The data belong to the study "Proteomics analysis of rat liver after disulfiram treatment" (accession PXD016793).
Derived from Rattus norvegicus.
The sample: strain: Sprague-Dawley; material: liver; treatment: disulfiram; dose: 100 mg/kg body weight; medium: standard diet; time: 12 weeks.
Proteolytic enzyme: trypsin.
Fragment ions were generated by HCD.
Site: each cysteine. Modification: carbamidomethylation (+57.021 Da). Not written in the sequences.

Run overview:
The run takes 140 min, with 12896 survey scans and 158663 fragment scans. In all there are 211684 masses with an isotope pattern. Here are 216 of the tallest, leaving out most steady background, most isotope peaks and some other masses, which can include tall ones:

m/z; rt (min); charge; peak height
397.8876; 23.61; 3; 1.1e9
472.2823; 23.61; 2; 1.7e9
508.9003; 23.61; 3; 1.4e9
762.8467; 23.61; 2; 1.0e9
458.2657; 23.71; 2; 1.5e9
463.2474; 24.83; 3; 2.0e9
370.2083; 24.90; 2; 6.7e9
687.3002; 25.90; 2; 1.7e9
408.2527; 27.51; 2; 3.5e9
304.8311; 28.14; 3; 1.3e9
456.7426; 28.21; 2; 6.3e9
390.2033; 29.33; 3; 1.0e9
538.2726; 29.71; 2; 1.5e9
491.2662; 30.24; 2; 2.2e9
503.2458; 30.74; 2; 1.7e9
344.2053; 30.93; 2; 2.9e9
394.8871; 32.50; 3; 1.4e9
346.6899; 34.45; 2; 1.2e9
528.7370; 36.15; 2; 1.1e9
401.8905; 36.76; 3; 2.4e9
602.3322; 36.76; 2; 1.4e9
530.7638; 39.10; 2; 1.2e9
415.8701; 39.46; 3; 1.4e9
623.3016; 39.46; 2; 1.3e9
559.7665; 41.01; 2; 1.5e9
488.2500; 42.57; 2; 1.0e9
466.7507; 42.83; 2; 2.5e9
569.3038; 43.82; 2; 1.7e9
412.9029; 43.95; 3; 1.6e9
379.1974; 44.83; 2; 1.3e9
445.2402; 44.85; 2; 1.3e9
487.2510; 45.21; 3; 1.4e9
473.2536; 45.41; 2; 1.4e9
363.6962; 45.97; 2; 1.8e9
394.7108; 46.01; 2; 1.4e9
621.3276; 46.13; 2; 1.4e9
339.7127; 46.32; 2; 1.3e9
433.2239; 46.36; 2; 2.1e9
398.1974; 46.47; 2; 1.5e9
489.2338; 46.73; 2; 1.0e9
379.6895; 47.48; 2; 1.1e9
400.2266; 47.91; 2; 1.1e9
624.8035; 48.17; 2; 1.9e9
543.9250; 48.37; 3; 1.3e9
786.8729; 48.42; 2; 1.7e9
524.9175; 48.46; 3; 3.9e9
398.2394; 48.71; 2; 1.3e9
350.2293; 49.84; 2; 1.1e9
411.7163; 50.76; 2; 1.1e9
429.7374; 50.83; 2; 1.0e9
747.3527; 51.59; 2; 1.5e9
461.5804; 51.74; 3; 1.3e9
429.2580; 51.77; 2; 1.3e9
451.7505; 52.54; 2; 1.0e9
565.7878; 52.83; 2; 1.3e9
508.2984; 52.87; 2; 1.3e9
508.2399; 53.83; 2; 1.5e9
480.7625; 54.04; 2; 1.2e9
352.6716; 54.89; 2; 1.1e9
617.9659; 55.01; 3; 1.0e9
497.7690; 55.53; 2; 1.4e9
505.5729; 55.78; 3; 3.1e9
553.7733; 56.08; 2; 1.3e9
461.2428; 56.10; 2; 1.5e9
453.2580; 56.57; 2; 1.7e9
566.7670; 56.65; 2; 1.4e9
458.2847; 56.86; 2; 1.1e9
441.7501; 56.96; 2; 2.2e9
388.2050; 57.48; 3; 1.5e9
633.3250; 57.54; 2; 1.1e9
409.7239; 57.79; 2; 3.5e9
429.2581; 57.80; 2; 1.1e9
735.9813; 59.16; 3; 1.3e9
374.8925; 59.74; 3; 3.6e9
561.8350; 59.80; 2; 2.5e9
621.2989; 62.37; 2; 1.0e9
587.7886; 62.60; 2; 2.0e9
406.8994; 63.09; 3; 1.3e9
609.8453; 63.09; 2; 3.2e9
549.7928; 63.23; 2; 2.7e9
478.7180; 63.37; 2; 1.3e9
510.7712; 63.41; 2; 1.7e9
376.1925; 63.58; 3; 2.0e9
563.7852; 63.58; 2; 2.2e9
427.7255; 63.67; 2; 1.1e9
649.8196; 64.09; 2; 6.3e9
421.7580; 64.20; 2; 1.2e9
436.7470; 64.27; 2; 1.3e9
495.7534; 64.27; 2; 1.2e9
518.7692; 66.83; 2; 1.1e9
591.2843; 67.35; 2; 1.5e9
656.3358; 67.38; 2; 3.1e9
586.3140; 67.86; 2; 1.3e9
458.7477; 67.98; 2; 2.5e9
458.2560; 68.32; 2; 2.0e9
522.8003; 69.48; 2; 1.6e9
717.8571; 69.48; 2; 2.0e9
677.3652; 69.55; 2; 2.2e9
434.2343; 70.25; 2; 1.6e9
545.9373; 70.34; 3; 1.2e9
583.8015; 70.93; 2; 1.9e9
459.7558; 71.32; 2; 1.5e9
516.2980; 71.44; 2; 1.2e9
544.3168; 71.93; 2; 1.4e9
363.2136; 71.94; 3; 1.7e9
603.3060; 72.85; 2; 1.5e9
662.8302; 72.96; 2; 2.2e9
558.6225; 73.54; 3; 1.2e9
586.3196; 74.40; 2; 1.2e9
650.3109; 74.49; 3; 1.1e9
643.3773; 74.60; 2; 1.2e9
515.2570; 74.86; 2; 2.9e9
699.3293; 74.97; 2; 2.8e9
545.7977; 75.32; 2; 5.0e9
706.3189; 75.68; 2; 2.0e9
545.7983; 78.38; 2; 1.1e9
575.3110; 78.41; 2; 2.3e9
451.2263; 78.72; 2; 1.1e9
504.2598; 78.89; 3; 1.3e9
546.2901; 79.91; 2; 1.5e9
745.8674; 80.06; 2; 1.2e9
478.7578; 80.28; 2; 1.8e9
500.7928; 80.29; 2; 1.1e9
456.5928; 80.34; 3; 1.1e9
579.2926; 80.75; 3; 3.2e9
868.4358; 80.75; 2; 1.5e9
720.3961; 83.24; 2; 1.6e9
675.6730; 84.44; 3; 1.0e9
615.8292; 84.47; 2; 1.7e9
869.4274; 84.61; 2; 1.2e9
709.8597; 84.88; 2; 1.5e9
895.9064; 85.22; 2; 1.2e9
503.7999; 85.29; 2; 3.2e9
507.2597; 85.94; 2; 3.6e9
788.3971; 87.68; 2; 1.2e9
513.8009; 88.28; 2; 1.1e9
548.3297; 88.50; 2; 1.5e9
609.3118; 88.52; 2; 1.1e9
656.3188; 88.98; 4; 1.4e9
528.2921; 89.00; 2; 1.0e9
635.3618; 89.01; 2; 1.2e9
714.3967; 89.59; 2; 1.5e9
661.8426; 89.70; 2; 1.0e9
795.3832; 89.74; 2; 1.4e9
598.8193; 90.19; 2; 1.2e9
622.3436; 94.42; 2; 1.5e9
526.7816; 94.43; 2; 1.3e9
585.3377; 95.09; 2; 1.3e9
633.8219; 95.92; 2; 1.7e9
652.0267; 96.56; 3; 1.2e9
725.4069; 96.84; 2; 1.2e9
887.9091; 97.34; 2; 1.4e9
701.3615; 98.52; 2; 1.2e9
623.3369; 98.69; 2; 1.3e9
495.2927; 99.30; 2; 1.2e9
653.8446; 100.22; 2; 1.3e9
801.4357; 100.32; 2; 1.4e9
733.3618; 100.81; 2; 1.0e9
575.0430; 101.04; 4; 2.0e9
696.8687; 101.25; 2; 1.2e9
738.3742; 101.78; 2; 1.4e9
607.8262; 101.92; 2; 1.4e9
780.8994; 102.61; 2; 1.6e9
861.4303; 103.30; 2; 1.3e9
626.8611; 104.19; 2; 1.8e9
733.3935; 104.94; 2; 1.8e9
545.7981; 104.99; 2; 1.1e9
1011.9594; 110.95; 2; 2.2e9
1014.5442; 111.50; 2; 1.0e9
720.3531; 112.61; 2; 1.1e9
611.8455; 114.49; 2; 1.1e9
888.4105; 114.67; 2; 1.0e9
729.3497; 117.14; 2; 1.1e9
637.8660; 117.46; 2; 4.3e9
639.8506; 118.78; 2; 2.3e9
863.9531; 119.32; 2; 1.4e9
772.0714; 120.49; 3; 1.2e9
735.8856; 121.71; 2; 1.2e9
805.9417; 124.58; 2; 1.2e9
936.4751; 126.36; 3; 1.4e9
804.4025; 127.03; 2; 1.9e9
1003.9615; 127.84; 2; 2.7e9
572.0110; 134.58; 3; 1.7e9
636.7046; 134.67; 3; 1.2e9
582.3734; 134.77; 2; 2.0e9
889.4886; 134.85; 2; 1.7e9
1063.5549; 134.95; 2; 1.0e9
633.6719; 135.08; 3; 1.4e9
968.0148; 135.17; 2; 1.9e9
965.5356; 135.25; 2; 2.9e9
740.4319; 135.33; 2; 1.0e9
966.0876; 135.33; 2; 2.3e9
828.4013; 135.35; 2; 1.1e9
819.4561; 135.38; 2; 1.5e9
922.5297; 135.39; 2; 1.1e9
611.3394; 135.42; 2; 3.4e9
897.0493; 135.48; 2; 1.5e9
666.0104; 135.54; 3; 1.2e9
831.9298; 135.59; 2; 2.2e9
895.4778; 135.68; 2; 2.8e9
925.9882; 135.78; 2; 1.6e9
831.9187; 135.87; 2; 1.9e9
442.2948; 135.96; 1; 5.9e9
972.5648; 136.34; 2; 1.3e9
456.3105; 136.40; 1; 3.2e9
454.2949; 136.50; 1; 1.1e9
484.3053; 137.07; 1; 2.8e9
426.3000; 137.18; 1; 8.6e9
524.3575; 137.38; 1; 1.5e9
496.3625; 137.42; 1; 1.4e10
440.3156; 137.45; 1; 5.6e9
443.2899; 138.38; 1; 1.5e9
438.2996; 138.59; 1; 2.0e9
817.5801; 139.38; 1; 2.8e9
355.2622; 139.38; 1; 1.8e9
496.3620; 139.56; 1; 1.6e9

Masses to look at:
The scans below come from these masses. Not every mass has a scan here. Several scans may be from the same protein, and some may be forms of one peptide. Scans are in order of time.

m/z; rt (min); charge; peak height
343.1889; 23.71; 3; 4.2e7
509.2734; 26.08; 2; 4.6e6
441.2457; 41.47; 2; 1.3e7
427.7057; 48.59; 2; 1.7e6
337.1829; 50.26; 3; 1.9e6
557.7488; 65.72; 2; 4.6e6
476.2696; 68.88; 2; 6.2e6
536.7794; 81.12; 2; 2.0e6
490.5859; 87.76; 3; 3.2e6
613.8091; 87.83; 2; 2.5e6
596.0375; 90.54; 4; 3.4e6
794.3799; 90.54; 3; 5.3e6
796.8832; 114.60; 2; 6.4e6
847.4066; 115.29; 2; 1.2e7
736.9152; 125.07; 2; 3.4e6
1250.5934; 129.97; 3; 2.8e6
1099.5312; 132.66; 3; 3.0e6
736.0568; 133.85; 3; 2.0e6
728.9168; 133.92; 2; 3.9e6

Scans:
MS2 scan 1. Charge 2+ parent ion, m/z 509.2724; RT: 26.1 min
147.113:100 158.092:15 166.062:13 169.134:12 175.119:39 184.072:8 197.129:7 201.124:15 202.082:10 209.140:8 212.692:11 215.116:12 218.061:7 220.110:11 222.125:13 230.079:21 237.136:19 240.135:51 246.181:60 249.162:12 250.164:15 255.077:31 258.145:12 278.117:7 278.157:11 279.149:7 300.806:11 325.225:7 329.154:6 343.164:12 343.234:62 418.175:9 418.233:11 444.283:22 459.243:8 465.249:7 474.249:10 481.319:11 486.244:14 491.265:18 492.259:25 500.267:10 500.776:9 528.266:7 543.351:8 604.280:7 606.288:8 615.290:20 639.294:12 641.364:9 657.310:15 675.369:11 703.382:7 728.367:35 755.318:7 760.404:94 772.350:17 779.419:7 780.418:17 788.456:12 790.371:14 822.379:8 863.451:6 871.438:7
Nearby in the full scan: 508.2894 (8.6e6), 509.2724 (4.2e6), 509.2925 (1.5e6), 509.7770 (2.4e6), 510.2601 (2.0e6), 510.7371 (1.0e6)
Proposed sequence: EKGCVTPVK
Probability correct: 99%
Source protein: Procathepsin L (Ctsl, P07154)
Ion assignments: 147.113 = y1, 169.134 = internal PV-CO, 197.129 = internal PV, 201.124 = internal VT, 218.061 = internal GC, 240.135 = b2-H2O, 246.181 = y2, 258.145 = b2, 325.225 = y3-H2O, 329.154 = b6-H2O^2+, 343.234 = y3, 418.175 = internal GCVT, 444.283 = y4, 500.267 = p-H2O^2+, 543.351 = y5, 703.382 = y6, 760.404 = y7, 871.438 = b8

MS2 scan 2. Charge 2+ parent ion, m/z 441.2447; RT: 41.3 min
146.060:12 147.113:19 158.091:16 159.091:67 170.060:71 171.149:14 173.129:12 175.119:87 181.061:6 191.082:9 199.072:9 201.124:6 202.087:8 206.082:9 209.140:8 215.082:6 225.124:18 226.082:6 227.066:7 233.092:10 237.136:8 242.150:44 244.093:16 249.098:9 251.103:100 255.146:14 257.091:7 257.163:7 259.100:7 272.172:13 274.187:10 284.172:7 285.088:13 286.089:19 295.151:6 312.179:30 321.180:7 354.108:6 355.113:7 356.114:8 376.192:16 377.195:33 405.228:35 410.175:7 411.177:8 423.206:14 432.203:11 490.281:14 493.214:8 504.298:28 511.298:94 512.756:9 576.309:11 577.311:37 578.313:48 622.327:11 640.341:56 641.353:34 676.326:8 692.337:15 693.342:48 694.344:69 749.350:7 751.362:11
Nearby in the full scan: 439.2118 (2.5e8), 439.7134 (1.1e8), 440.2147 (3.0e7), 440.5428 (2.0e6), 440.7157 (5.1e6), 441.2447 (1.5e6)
Proposed sequence: LQEPAAPR
Probability correct: 99%
Source protein: Similar to acetyl-coA dehydrogenase-related (111.6 kD) (5G231) (Predicted) (RGD1310159_predicted, A6J1D4)
Ion assignments: 158.091 = y1-NH3, 175.119 = y1, 225.124 = b2-NH3, 242.150 = b2, 255.146 = y2-NH3, 272.172 = y2, 376.192 = y7-NH3^2+, 511.298 = y5, 622.327 = y6-H2O, 640.341 = y6

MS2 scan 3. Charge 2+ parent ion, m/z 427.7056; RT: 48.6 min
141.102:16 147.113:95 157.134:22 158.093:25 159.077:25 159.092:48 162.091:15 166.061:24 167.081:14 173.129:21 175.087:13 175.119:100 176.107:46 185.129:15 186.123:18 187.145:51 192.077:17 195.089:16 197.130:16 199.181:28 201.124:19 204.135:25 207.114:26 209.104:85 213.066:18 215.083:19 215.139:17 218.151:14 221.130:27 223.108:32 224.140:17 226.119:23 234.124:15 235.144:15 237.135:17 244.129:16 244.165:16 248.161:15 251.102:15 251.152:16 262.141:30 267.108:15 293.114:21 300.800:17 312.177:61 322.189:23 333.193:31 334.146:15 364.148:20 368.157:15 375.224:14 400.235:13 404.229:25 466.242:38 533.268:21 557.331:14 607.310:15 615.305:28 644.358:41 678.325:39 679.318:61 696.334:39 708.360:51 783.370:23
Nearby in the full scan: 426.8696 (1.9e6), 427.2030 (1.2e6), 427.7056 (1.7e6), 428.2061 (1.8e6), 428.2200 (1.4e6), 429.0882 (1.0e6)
Proposed sequence: ASYEAWK
Probability correct: 99%
Source protein: E3 ubiquitin-protein ligase UBR4 (Ubr4, Q2TL32)
Ion assignments: 147.113 = y1, 159.077 = b2, 159.092 = imm W, 333.193 = y2, 364.148 = internal YEA, 404.229 = y3, 533.268 = y4, 678.325 = y5-H2O, 696.334 = y5, 783.370 = y6

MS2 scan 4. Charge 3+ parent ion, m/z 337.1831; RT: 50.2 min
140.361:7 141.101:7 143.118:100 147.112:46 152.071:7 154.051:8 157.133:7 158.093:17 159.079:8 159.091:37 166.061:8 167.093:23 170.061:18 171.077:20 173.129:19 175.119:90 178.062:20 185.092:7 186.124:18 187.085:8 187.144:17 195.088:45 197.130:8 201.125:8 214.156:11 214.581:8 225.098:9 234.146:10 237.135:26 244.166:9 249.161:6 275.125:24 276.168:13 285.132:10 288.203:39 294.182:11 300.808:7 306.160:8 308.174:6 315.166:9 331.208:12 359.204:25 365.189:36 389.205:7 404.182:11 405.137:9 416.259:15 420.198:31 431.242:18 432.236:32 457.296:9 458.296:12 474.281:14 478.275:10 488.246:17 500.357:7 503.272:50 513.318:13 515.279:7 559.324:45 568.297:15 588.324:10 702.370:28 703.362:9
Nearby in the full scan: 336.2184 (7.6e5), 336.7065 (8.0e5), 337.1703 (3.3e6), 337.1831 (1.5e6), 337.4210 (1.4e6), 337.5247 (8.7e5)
Proposed sequence: LGHNNWLR
Probability correct: 98%
Source protein: E3 ubiquitin-protein ligase UBR4 (Ubr4, Q2TL32)
Ion assignments: 143.118 = a2, 158.093 = y1-NH3, 159.091 = imm W, 175.119 = y1, 288.203 = y2, 308.174 = b3, 474.281 = y3, 588.324 = y4, 702.370 = y5

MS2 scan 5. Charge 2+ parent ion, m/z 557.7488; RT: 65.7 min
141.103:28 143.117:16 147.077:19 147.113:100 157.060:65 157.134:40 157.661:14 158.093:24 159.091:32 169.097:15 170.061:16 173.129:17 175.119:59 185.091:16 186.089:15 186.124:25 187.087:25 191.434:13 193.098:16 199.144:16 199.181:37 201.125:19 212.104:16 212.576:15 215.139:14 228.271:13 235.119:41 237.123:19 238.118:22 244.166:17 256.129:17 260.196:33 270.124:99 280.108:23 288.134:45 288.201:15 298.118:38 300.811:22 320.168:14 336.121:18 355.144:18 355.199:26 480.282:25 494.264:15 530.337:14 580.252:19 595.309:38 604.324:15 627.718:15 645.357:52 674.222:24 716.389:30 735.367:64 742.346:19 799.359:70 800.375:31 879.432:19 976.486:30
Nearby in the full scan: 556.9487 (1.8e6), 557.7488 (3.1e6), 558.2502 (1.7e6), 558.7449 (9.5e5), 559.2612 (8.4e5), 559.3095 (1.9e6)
Proposed sequence: EWGM[Oxidation]DGYIK
Probability correct: 99%
Source protein: Procathepsin L (Ctsl, P07154)
Ion assignments: 147.113 = y1, 159.091 = imm W, 260.196 = y2, 288.134 = a2, 298.118 = b2-H2O, 336.121 = internal DGY, 355.144 = b3-H2O, 480.282 = y4, 595.309 = y5, 674.222 = b6-H2O, 735.367 = y7-CH4SO, 742.346 = y6, 799.359 = y7

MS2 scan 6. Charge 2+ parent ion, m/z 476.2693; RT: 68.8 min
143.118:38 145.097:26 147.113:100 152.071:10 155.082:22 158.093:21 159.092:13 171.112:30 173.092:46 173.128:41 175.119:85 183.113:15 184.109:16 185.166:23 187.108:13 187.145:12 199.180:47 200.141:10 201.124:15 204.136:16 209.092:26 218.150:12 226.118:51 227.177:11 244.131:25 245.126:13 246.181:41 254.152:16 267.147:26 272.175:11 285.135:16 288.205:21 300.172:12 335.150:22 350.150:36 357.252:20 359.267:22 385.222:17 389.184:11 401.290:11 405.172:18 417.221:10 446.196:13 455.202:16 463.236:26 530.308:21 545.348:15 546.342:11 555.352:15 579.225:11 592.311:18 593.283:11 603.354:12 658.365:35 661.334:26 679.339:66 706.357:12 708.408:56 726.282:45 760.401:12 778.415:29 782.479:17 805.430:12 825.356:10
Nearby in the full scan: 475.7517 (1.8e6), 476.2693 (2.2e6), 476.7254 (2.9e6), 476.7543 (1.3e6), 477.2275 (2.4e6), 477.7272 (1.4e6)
Proposed sequence: DKYWLVK
Probability correct: 99%
Source protein: Procathepsin L (Ctsl, P07154)
Ion assignments: 147.113 = y1, 159.092 = imm W, 226.118 = b2-H2O, 244.131 = b2, 246.181 = y2, 359.267 = y3, 389.184 = b3-H2O, 463.236 = internal YWL, 545.348 = y4, 593.283 = b4, 706.357 = b5, 708.408 = y5, 805.430 = b6

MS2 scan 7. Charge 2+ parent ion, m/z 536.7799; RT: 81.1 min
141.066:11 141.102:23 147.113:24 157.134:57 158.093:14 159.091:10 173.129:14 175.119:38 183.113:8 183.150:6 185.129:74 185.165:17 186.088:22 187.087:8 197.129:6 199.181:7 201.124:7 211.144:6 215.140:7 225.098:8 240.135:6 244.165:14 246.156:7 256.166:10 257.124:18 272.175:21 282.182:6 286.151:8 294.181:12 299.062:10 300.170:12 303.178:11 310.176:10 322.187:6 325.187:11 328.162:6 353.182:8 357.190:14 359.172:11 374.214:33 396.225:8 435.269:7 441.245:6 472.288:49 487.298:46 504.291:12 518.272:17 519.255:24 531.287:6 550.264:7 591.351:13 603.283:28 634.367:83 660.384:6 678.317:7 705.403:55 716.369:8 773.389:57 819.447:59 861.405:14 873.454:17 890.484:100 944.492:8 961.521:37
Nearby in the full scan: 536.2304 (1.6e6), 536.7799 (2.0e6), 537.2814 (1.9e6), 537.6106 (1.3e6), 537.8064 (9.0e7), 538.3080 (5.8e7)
Proposed sequence: LWGLGGGGEAR
Probability correct: 99%
Source protein: Oxidation resistance protein 1 (Oxr1, Q4V8B0)
Ion assignments: 158.093 = y1-NH3, 159.091 = imm W, 175.119 = y1, 246.156 = y2, 272.175 = a2, 300.170 = b2, 357.190 = b3, 603.283 = y7, 716.369 = y8, 773.389 = y9

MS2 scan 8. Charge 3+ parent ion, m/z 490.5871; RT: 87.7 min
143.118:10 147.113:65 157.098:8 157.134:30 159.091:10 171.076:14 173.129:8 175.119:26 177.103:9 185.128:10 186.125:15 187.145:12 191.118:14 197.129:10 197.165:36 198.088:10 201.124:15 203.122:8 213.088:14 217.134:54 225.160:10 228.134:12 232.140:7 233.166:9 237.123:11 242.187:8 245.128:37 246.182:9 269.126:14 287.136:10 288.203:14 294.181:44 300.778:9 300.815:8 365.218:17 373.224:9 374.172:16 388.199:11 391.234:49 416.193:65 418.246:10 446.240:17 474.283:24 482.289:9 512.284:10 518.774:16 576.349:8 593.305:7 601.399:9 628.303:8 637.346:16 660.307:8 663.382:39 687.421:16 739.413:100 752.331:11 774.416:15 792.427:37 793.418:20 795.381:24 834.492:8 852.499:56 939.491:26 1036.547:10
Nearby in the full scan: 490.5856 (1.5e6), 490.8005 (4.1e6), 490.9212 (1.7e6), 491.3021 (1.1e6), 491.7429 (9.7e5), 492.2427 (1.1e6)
Proposed sequence: QSAFPFESGKPFK
Probability correct: 99%
Source protein: Galectin-3 (Lgals3, P08699)
Ion assignments: 147.113 = y1, 198.088 = b2-H2O, 269.126 = b3-H2O, 287.136 = b3, 294.181 = y2, 373.224 = y3-H2O, 374.172 = internal PFE, 388.199 = y7-NH3^2+, 391.234 = y3, 416.193 = b4-H2O, 518.774 = y9^2+, 576.349 = y5, 660.307 = b6-H2O, 663.382 = y6, 774.416 = y7-H2O, 792.427 = y7, 939.491 = y8, 1036.547 = y9
Another precursor seems to contribute: KIGGIFAFK, charge 2, m/z 490.80; its peaks: 242.187 = b2, 365.218 = y3, 512.284 = y4, 687.421 = b7, 739.413 = y7, 834.492 = b8, 852.499 = y8

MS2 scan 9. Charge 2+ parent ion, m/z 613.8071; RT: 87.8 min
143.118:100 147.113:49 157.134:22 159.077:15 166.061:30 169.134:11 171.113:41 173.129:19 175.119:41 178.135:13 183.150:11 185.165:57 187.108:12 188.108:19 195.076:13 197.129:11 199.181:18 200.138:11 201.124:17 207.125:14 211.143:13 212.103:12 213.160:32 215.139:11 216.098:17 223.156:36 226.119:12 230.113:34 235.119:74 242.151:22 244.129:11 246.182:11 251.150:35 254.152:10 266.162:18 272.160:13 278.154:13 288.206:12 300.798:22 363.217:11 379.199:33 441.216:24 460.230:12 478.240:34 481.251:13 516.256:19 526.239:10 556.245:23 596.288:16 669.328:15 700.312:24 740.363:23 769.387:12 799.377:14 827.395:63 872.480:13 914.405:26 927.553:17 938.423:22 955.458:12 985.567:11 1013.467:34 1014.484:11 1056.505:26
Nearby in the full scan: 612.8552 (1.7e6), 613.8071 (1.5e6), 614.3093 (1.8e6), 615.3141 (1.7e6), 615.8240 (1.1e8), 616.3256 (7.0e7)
Proposed sequence: GITQSALDYMK
Probability correct: 99%
Source protein: E3 ubiquitin-protein ligase UBR4 (Ubr4, Q2TL32)
Ion assignments: 143.118 = a2, 147.113 = y1, 171.113 = b2, 254.152 = b3-H2O, 272.160 = b3, 278.154 = y2, 441.216 = y3, 556.245 = y4, 669.328 = y5, 740.363 = y6, 827.395 = y7, 938.423 = y8-NH3, 955.458 = y8, 1056.505 = y9

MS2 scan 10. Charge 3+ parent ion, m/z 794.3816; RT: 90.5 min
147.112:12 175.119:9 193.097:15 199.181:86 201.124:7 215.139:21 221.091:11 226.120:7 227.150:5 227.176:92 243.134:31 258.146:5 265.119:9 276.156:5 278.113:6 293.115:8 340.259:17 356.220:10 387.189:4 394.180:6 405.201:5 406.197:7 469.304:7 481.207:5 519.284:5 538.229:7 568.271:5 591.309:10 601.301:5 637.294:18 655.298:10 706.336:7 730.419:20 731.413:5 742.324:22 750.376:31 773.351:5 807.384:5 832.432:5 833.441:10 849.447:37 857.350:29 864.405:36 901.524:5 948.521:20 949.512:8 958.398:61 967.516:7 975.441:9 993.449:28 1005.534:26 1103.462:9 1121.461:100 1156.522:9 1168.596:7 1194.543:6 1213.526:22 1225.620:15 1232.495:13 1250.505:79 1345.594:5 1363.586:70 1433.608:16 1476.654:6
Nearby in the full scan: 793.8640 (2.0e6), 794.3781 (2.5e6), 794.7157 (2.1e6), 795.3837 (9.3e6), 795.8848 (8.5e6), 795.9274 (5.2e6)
Proposed sequence: DLDHGVLVVGYGYEGTDSNKDK
Probability correct: 99%
Source protein: Procathepsin L (Ctsl, P07154)
Ion assignments: 147.112 = y1, 201.124 = a2, 278.113 = internal GYG, 481.207 = b4, 538.229 = b5, 591.309 = y5, 637.294 = b6, 706.336 = y6, 750.376 = b7, 807.384 = y7, 849.447 = b8, 864.405 = y8, 948.521 = b9, 975.441 = y9-H2O, 993.449 = y9, 1005.534 = b10, 1168.596 = b11, 1213.526 = y11, 1225.620 = b12, 1433.608 = y13
Another precursor seems to contribute: LLLEYTDSSYEEK, charge 2, m/z 795.38; its peaks: 227.176 = b2, 276.156 = y2, 340.259 = b3, 405.201 = y3, 469.304 = b4, 655.298 = y5, 742.324 = y6, 857.350 = y7, 958.398 = y8, 1121.461 = y9, 1250.505 = y10, 1363.586 = y11

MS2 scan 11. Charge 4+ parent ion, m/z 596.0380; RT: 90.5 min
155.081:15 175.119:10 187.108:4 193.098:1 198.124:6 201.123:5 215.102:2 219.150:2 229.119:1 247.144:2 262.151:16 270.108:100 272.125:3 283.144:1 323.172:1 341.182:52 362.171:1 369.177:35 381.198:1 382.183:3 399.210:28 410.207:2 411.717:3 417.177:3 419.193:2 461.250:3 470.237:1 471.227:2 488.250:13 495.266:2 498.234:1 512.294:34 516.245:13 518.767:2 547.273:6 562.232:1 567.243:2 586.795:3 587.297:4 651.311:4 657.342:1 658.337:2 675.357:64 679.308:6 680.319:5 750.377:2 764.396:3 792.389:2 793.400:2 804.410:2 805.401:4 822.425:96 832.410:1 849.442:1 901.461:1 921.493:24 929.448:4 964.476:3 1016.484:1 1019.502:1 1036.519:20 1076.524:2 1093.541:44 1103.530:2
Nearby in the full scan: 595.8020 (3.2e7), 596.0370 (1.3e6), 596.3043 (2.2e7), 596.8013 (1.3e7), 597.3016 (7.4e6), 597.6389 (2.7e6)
Proposed sequence: DLDHGVLVVGYGYEGTDSNKDK
Probability correct: 60%
Source protein: Procathepsin L (Ctsl, P07154), if the peptide is right
Ion assignments: 187.108 = y3-NH3^2+, 201.123 = a2, 229.119 = b2, 750.377 = b7, 849.442 = b8, 1019.502 = y19^2+

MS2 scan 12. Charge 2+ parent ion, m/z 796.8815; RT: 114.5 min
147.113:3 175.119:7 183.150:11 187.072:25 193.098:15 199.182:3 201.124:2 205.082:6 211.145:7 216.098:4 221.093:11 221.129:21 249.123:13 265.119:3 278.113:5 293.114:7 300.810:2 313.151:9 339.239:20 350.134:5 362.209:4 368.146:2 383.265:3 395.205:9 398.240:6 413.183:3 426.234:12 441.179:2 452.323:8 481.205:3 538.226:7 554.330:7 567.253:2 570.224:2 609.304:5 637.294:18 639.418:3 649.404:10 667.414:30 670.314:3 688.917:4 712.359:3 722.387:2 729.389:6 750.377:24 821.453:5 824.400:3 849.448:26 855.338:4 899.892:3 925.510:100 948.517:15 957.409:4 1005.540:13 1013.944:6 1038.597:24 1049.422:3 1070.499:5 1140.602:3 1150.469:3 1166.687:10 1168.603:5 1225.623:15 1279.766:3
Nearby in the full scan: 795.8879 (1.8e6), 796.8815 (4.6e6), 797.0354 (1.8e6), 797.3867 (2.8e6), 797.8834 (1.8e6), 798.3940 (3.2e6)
Compared with scan 10, the neutral mass is about 788.37 Da lighter. Recurring here: that scan's b5, b6, b7, b8, b9, b10, b11 and b12.
Proposed sequence: DLDHGVLVVGYGYEG
Probability correct: 99%
Source protein: Procathepsin L (Ctsl, P07154)
Ion assignments: 187.072 = y2-H2O, 201.124 = a2, 205.082 = y2, 278.113 = internal GYG, 350.134 = y3-H2O, 368.146 = y3, 441.179 = internal GYGY, 481.205 = b4, 538.226 = b5, 570.224 = y5-H2O, 609.304 = a6, 637.294 = b6, 722.387 = a7, 750.377 = b7, 821.453 = a8, 849.448 = b8, 948.517 = b9, 1005.540 = b10, 1140.602 = a11, 1168.603 = b11, 1225.623 = b12

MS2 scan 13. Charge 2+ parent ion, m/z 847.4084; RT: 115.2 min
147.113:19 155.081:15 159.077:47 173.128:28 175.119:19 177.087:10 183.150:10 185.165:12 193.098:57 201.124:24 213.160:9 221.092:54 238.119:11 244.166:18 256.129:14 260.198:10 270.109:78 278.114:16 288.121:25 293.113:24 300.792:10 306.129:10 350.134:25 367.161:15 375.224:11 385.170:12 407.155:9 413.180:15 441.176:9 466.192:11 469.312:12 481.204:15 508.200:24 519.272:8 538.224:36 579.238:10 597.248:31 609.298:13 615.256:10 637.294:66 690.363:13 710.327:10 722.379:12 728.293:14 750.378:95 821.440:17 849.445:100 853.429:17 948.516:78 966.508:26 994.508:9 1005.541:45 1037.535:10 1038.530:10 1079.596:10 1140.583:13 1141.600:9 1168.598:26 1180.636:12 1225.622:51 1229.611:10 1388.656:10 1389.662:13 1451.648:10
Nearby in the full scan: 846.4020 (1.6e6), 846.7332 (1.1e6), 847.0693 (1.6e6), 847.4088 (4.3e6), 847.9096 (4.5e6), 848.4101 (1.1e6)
Compared with scan 12, the neutral mass is about 101.05 Da heavier. Shared peaks include that scan's b5, b6, b7, b8, b9, b10, b11 and b12. Shifted by that mass: scan 12's y2 to 306.129 (y3 here).
Proposed sequence: DLDHGVLVVGYGYEGT
Probability correct: 99%
Source protein: Procathepsin L (Ctsl, P07154)
Ion assignments: 159.077 = y2-H2O, 177.087 = y2, 185.165 = internal VL-CO, 193.098 = internal GY-CO, 201.124 = a2, 213.160 = internal VL, 221.092 = internal GY, 278.114 = internal GYG, 288.121 = y3-H2O, 293.113 = internal YE, 306.129 = y3, 350.134 = internal GYE, 407.155 = internal GYEG, 441.176 = internal GYGY, 481.204 = b4, 508.200 = y5-H2O, 538.224 = b5, 609.298 = a6, 637.294 = b6, 722.379 = a7, 728.293 = y7-H2O, 750.378 = b7, 849.445 = b8, 948.516 = b9, 1005.541 = b10, 1168.598 = b11, 1225.622 = b12

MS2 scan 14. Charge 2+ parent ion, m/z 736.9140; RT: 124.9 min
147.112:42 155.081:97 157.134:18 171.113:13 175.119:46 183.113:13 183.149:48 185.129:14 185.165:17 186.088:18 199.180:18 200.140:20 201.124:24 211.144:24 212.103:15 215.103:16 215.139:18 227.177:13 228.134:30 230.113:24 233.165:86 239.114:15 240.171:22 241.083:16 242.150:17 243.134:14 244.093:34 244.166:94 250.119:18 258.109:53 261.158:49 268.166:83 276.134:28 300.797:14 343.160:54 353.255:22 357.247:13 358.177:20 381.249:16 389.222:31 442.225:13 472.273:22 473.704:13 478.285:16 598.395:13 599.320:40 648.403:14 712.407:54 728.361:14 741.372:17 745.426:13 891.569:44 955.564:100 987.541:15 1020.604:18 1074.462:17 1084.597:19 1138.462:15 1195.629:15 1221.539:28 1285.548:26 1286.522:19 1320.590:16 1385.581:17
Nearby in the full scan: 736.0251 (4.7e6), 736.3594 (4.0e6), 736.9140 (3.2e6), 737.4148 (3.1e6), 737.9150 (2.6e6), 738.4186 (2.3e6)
Proposed sequence: LFQEPLM[Oxidation]LQIPK
Probability correct: 99%
Source protein: Procathepsin L (Ctsl, P07154)
Ion assignments: 147.112 = y1, 233.165 = a2, 244.166 = y2, 261.158 = b2, 357.247 = y3, 358.177 = internal PLM[Oxidation], 389.222 = b3, 478.285 = y8^2+, 598.395 = y5, 599.320 = internal PLM[Oxidation]LQ, 712.407 = internal PLM[Oxidation]LQI, 745.426 = y6, 891.569 = y8-CH4SO, 955.564 = y8, 1020.604 = y9-CH4SO, 1084.597 = y9, 1195.629 = y10-NH3

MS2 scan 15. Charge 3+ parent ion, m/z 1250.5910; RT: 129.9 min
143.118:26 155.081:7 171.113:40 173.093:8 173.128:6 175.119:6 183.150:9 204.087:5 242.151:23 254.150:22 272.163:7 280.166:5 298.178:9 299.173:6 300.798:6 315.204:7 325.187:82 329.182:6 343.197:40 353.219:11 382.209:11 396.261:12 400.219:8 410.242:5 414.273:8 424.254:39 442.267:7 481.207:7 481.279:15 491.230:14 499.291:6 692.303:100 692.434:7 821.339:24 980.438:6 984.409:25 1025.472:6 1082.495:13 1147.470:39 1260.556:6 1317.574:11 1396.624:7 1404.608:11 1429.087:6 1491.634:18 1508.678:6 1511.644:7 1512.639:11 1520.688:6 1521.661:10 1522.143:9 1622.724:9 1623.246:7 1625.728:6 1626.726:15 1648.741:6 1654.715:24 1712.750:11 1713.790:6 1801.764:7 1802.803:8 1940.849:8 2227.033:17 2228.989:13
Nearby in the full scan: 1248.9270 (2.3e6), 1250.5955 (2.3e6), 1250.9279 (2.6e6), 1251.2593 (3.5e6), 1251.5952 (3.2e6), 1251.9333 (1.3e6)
Proposed sequence: AVATVGPISVAM[Oxidation]DASHPSLQFYSSGIYYEPNCSSK
Probability correct: 99%
Source protein: Procathepsin L (Ctsl, P07154)
Ion assignments: 143.118 = a2, 155.081 = internal GP, 171.113 = b2, 173.093 = internal AT, 242.151 = b3, 254.150 = internal VGP, 272.163 = internal VAT, 280.166 = internal PIS-H2O, 298.178 = internal PIS, 315.204 = a4, 325.187 = b4-H2O, 329.182 = internal SLQ, 343.197 = b4, 414.273 = a5, 424.254 = b5-H2O, 442.267 = b5, 481.207 = y4, 481.279 = b6-H2O, 499.291 = b6, 692.303 = y6, 821.339 = y7, 984.409 = y8, 1147.470 = y9, 1260.556 = y10, 1317.574 = y11, 1404.608 = y12, 1491.634 = y13, 1512.639 = y27-NH3^2+, 1654.715 = y14, 1801.764 = y15

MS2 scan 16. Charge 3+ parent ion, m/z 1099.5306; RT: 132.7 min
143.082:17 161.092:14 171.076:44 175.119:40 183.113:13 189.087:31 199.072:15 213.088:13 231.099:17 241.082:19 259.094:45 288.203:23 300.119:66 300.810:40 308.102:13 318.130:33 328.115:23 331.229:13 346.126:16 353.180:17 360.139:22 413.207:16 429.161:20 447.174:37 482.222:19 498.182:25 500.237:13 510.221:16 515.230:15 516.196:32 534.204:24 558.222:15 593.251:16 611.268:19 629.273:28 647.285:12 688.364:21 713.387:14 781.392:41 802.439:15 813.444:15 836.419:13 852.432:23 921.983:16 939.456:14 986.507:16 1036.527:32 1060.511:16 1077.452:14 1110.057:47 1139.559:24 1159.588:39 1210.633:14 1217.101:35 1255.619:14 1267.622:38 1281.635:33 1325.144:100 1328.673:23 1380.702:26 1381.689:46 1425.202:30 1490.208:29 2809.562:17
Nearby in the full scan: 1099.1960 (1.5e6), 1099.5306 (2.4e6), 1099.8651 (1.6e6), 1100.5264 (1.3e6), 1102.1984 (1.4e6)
Proposed sequence: STEESLSEDVFTESELSPIREELPSSELR selected as M+1
Probability correct: 99%
Source protein: Oxidation resistance protein 1 (Oxr1, Q4V8B0)
Ion assignments: 161.092 = a2, 171.076 = b2-H2O, 175.119 = y1, 189.087 = b2, 213.088 = internal TE-H2O, 231.099 = internal TE, 241.082 = internal EE-H2O, 259.094 = internal EE, 288.203 = y2, 300.119 = b3-H2O, 318.130 = b3, 328.115 = internal EES-H2O, 346.126 = internal EES, 360.139 = internal TEE, 429.161 = b4-H2O, 447.174 = b4, 516.196 = b5-H2O, 534.204 = b5, 629.273 = b6-H2O, 647.285 = b6, 688.364 = y6, 713.387 = y12^2+, 813.444 = y14^2+, 1036.527 = y18^2+, 1077.452 = b10, 1110.057 = y19^2+, 1159.588 = y20^2+, 1217.101 = y21^2+, 1281.635 = y22^2+, 1325.144 = y23^2+, 1381.689 = y24^2+, 1425.202 = y25^2+

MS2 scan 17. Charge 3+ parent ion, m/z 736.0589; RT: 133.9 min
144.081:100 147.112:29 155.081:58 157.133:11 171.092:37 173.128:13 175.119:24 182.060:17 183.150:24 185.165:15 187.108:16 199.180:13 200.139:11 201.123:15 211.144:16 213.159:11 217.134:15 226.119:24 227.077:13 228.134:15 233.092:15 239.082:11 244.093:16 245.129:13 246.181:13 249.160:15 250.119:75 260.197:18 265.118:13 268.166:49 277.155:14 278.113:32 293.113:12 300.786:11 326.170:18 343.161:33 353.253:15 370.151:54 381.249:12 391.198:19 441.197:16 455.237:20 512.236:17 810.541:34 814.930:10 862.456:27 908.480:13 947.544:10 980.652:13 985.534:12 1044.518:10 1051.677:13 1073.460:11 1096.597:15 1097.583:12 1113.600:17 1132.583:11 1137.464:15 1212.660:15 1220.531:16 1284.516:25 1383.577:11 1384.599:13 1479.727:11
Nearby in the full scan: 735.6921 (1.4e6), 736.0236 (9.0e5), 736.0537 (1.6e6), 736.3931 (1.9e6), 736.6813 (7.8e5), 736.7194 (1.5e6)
Proposed sequence: NYLSVSLSEQHMATLASIIK selected as M+1
Probability correct: 65%
Source protein: E3 ubiquitin-protein ligase UBR4 (Ubr4, Q2TL32), if the peptide is right
Ion assignments: 147.112 = y1, 250.119 = a2, 260.197 = y2, 278.113 = b2, 391.198 = b3, 814.930 = y15^2+, 947.544 = y9, 1212.660 = y11

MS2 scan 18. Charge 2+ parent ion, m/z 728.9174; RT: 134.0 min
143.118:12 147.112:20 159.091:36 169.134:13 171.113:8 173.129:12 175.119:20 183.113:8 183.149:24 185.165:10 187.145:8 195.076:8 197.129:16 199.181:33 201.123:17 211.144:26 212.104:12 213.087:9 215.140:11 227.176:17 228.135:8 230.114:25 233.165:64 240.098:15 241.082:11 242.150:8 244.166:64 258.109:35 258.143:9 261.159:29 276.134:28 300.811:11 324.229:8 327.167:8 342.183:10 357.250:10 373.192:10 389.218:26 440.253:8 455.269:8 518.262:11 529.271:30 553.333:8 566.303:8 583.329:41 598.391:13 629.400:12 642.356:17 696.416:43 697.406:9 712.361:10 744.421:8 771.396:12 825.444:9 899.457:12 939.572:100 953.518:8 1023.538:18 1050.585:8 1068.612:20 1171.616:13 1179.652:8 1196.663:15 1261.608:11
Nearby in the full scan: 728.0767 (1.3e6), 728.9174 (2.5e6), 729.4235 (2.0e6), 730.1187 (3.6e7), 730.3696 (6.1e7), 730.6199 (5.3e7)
Compared with scan 14, this peptide measures about 15.99 Da lighter. Shared peaks include scan 14's b2, b3, y1, y2, y3 and y5. Moved by the same mass: scan 14's y8 to 939.572, y9 to 1068.612.
Proposed sequence: LFQEPLMLQIPK
Probability correct: 99%
Source protein: Procathepsin L (Ctsl, P07154)
Ion assignments: 147.112 = y1, 233.165 = a2, 244.166 = y2, 261.159 = b2, 342.183 = internal PLM, 357.250 = y3, 373.192 = internal MLQ, 389.218 = b3, 455.269 = internal PLML, 518.262 = b4, 583.329 = internal PLMLQ, 598.391 = y5, 696.416 = internal PLMLQI, 939.572 = y8, 1068.612 = y9, 1179.652 = y10-NH3, 1196.663 = y10
Another precursor seems to contribute: LPASALLGEENKGFYYLM[Oxidation]QELPQER, charge 4, m/z 728.87; its peaks: 175.119 = y1, 211.144 = b2, 440.253 = b5, 529.271 = y4, 553.333 = b6, 642.356 = y5, 771.396 = y6, 899.457 = y7

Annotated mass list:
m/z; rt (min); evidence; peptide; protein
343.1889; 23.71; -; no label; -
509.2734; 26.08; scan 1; EKGCVTPVK; Ctsl
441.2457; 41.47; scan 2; LQEPAAPR; Similar to acetyl-coA dehydrogenase-related (111.6 kD) (5G231) (Predicted) (A6J1D4)
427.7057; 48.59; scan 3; ASYEAWK; Ubr4
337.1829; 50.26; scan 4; LGHNNWLR; Ubr4
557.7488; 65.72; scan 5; EWGM[Oxidation]DGYIK; Ctsl
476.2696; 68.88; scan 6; DKYWLVK; Ctsl
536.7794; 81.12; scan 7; LWGLGGGGEAR; Oxr1
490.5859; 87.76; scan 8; QSAFPFESGKPFK; Lgals3
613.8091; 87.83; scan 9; GITQSALDYMK; Ubr4
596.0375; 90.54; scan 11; DLDHGVLVVGYGYEGTDSNKDK (uncertain); Ctsl, if the peptide is right
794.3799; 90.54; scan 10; DLDHGVLVVGYGYEGTDSNKDK; Ctsl
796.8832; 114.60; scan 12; DLDHGVLVVGYGYEG; Ctsl
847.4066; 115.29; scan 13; DLDHGVLVVGYGYEGT; Ctsl
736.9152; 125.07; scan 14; LFQEPLM[Oxidation]LQIPK; Ctsl
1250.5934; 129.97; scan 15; AVATVGPISVAM[Oxidation]DASHPSLQFYSSGIYYEPNCSSK; Ctsl
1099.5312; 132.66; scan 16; STEESLSEDVFTESELSPIREELPSSELR selected as M+1; Oxr1
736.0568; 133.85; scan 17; NYLSVSLSEQHMATLASIIK selected as M+1 (uncertain); Ubr4, if the peptide is right
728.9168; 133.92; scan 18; LFQEPLMLQIPK; Ctsl

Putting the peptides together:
- Scans 1, 5, 6, 10, 12, 13, 14, 15 and 18: 8 peptides of Procathepsin L (Ctsl, P07154). These scans cover residues 105-116, 122-130, 238-299 and 305-313 of its 334 residues. Scan 11 may belong here too.
- Scans 3, 4 and 9: 3 peptides of E3 ubiquitin-protein ligase UBR4 (Ubr4, Q2TL32). These scans cover residues 4077-4083, 4134-4141 and 4697-4707 of its 5194 residues. Scan 17 may belong here too.
- Scans 7 and 16: 2 peptides of Oxidation resistance protein 1 (Oxr1, Q4V8B0). These scans cover residues 22-32 and 323-351 of its 839 residues.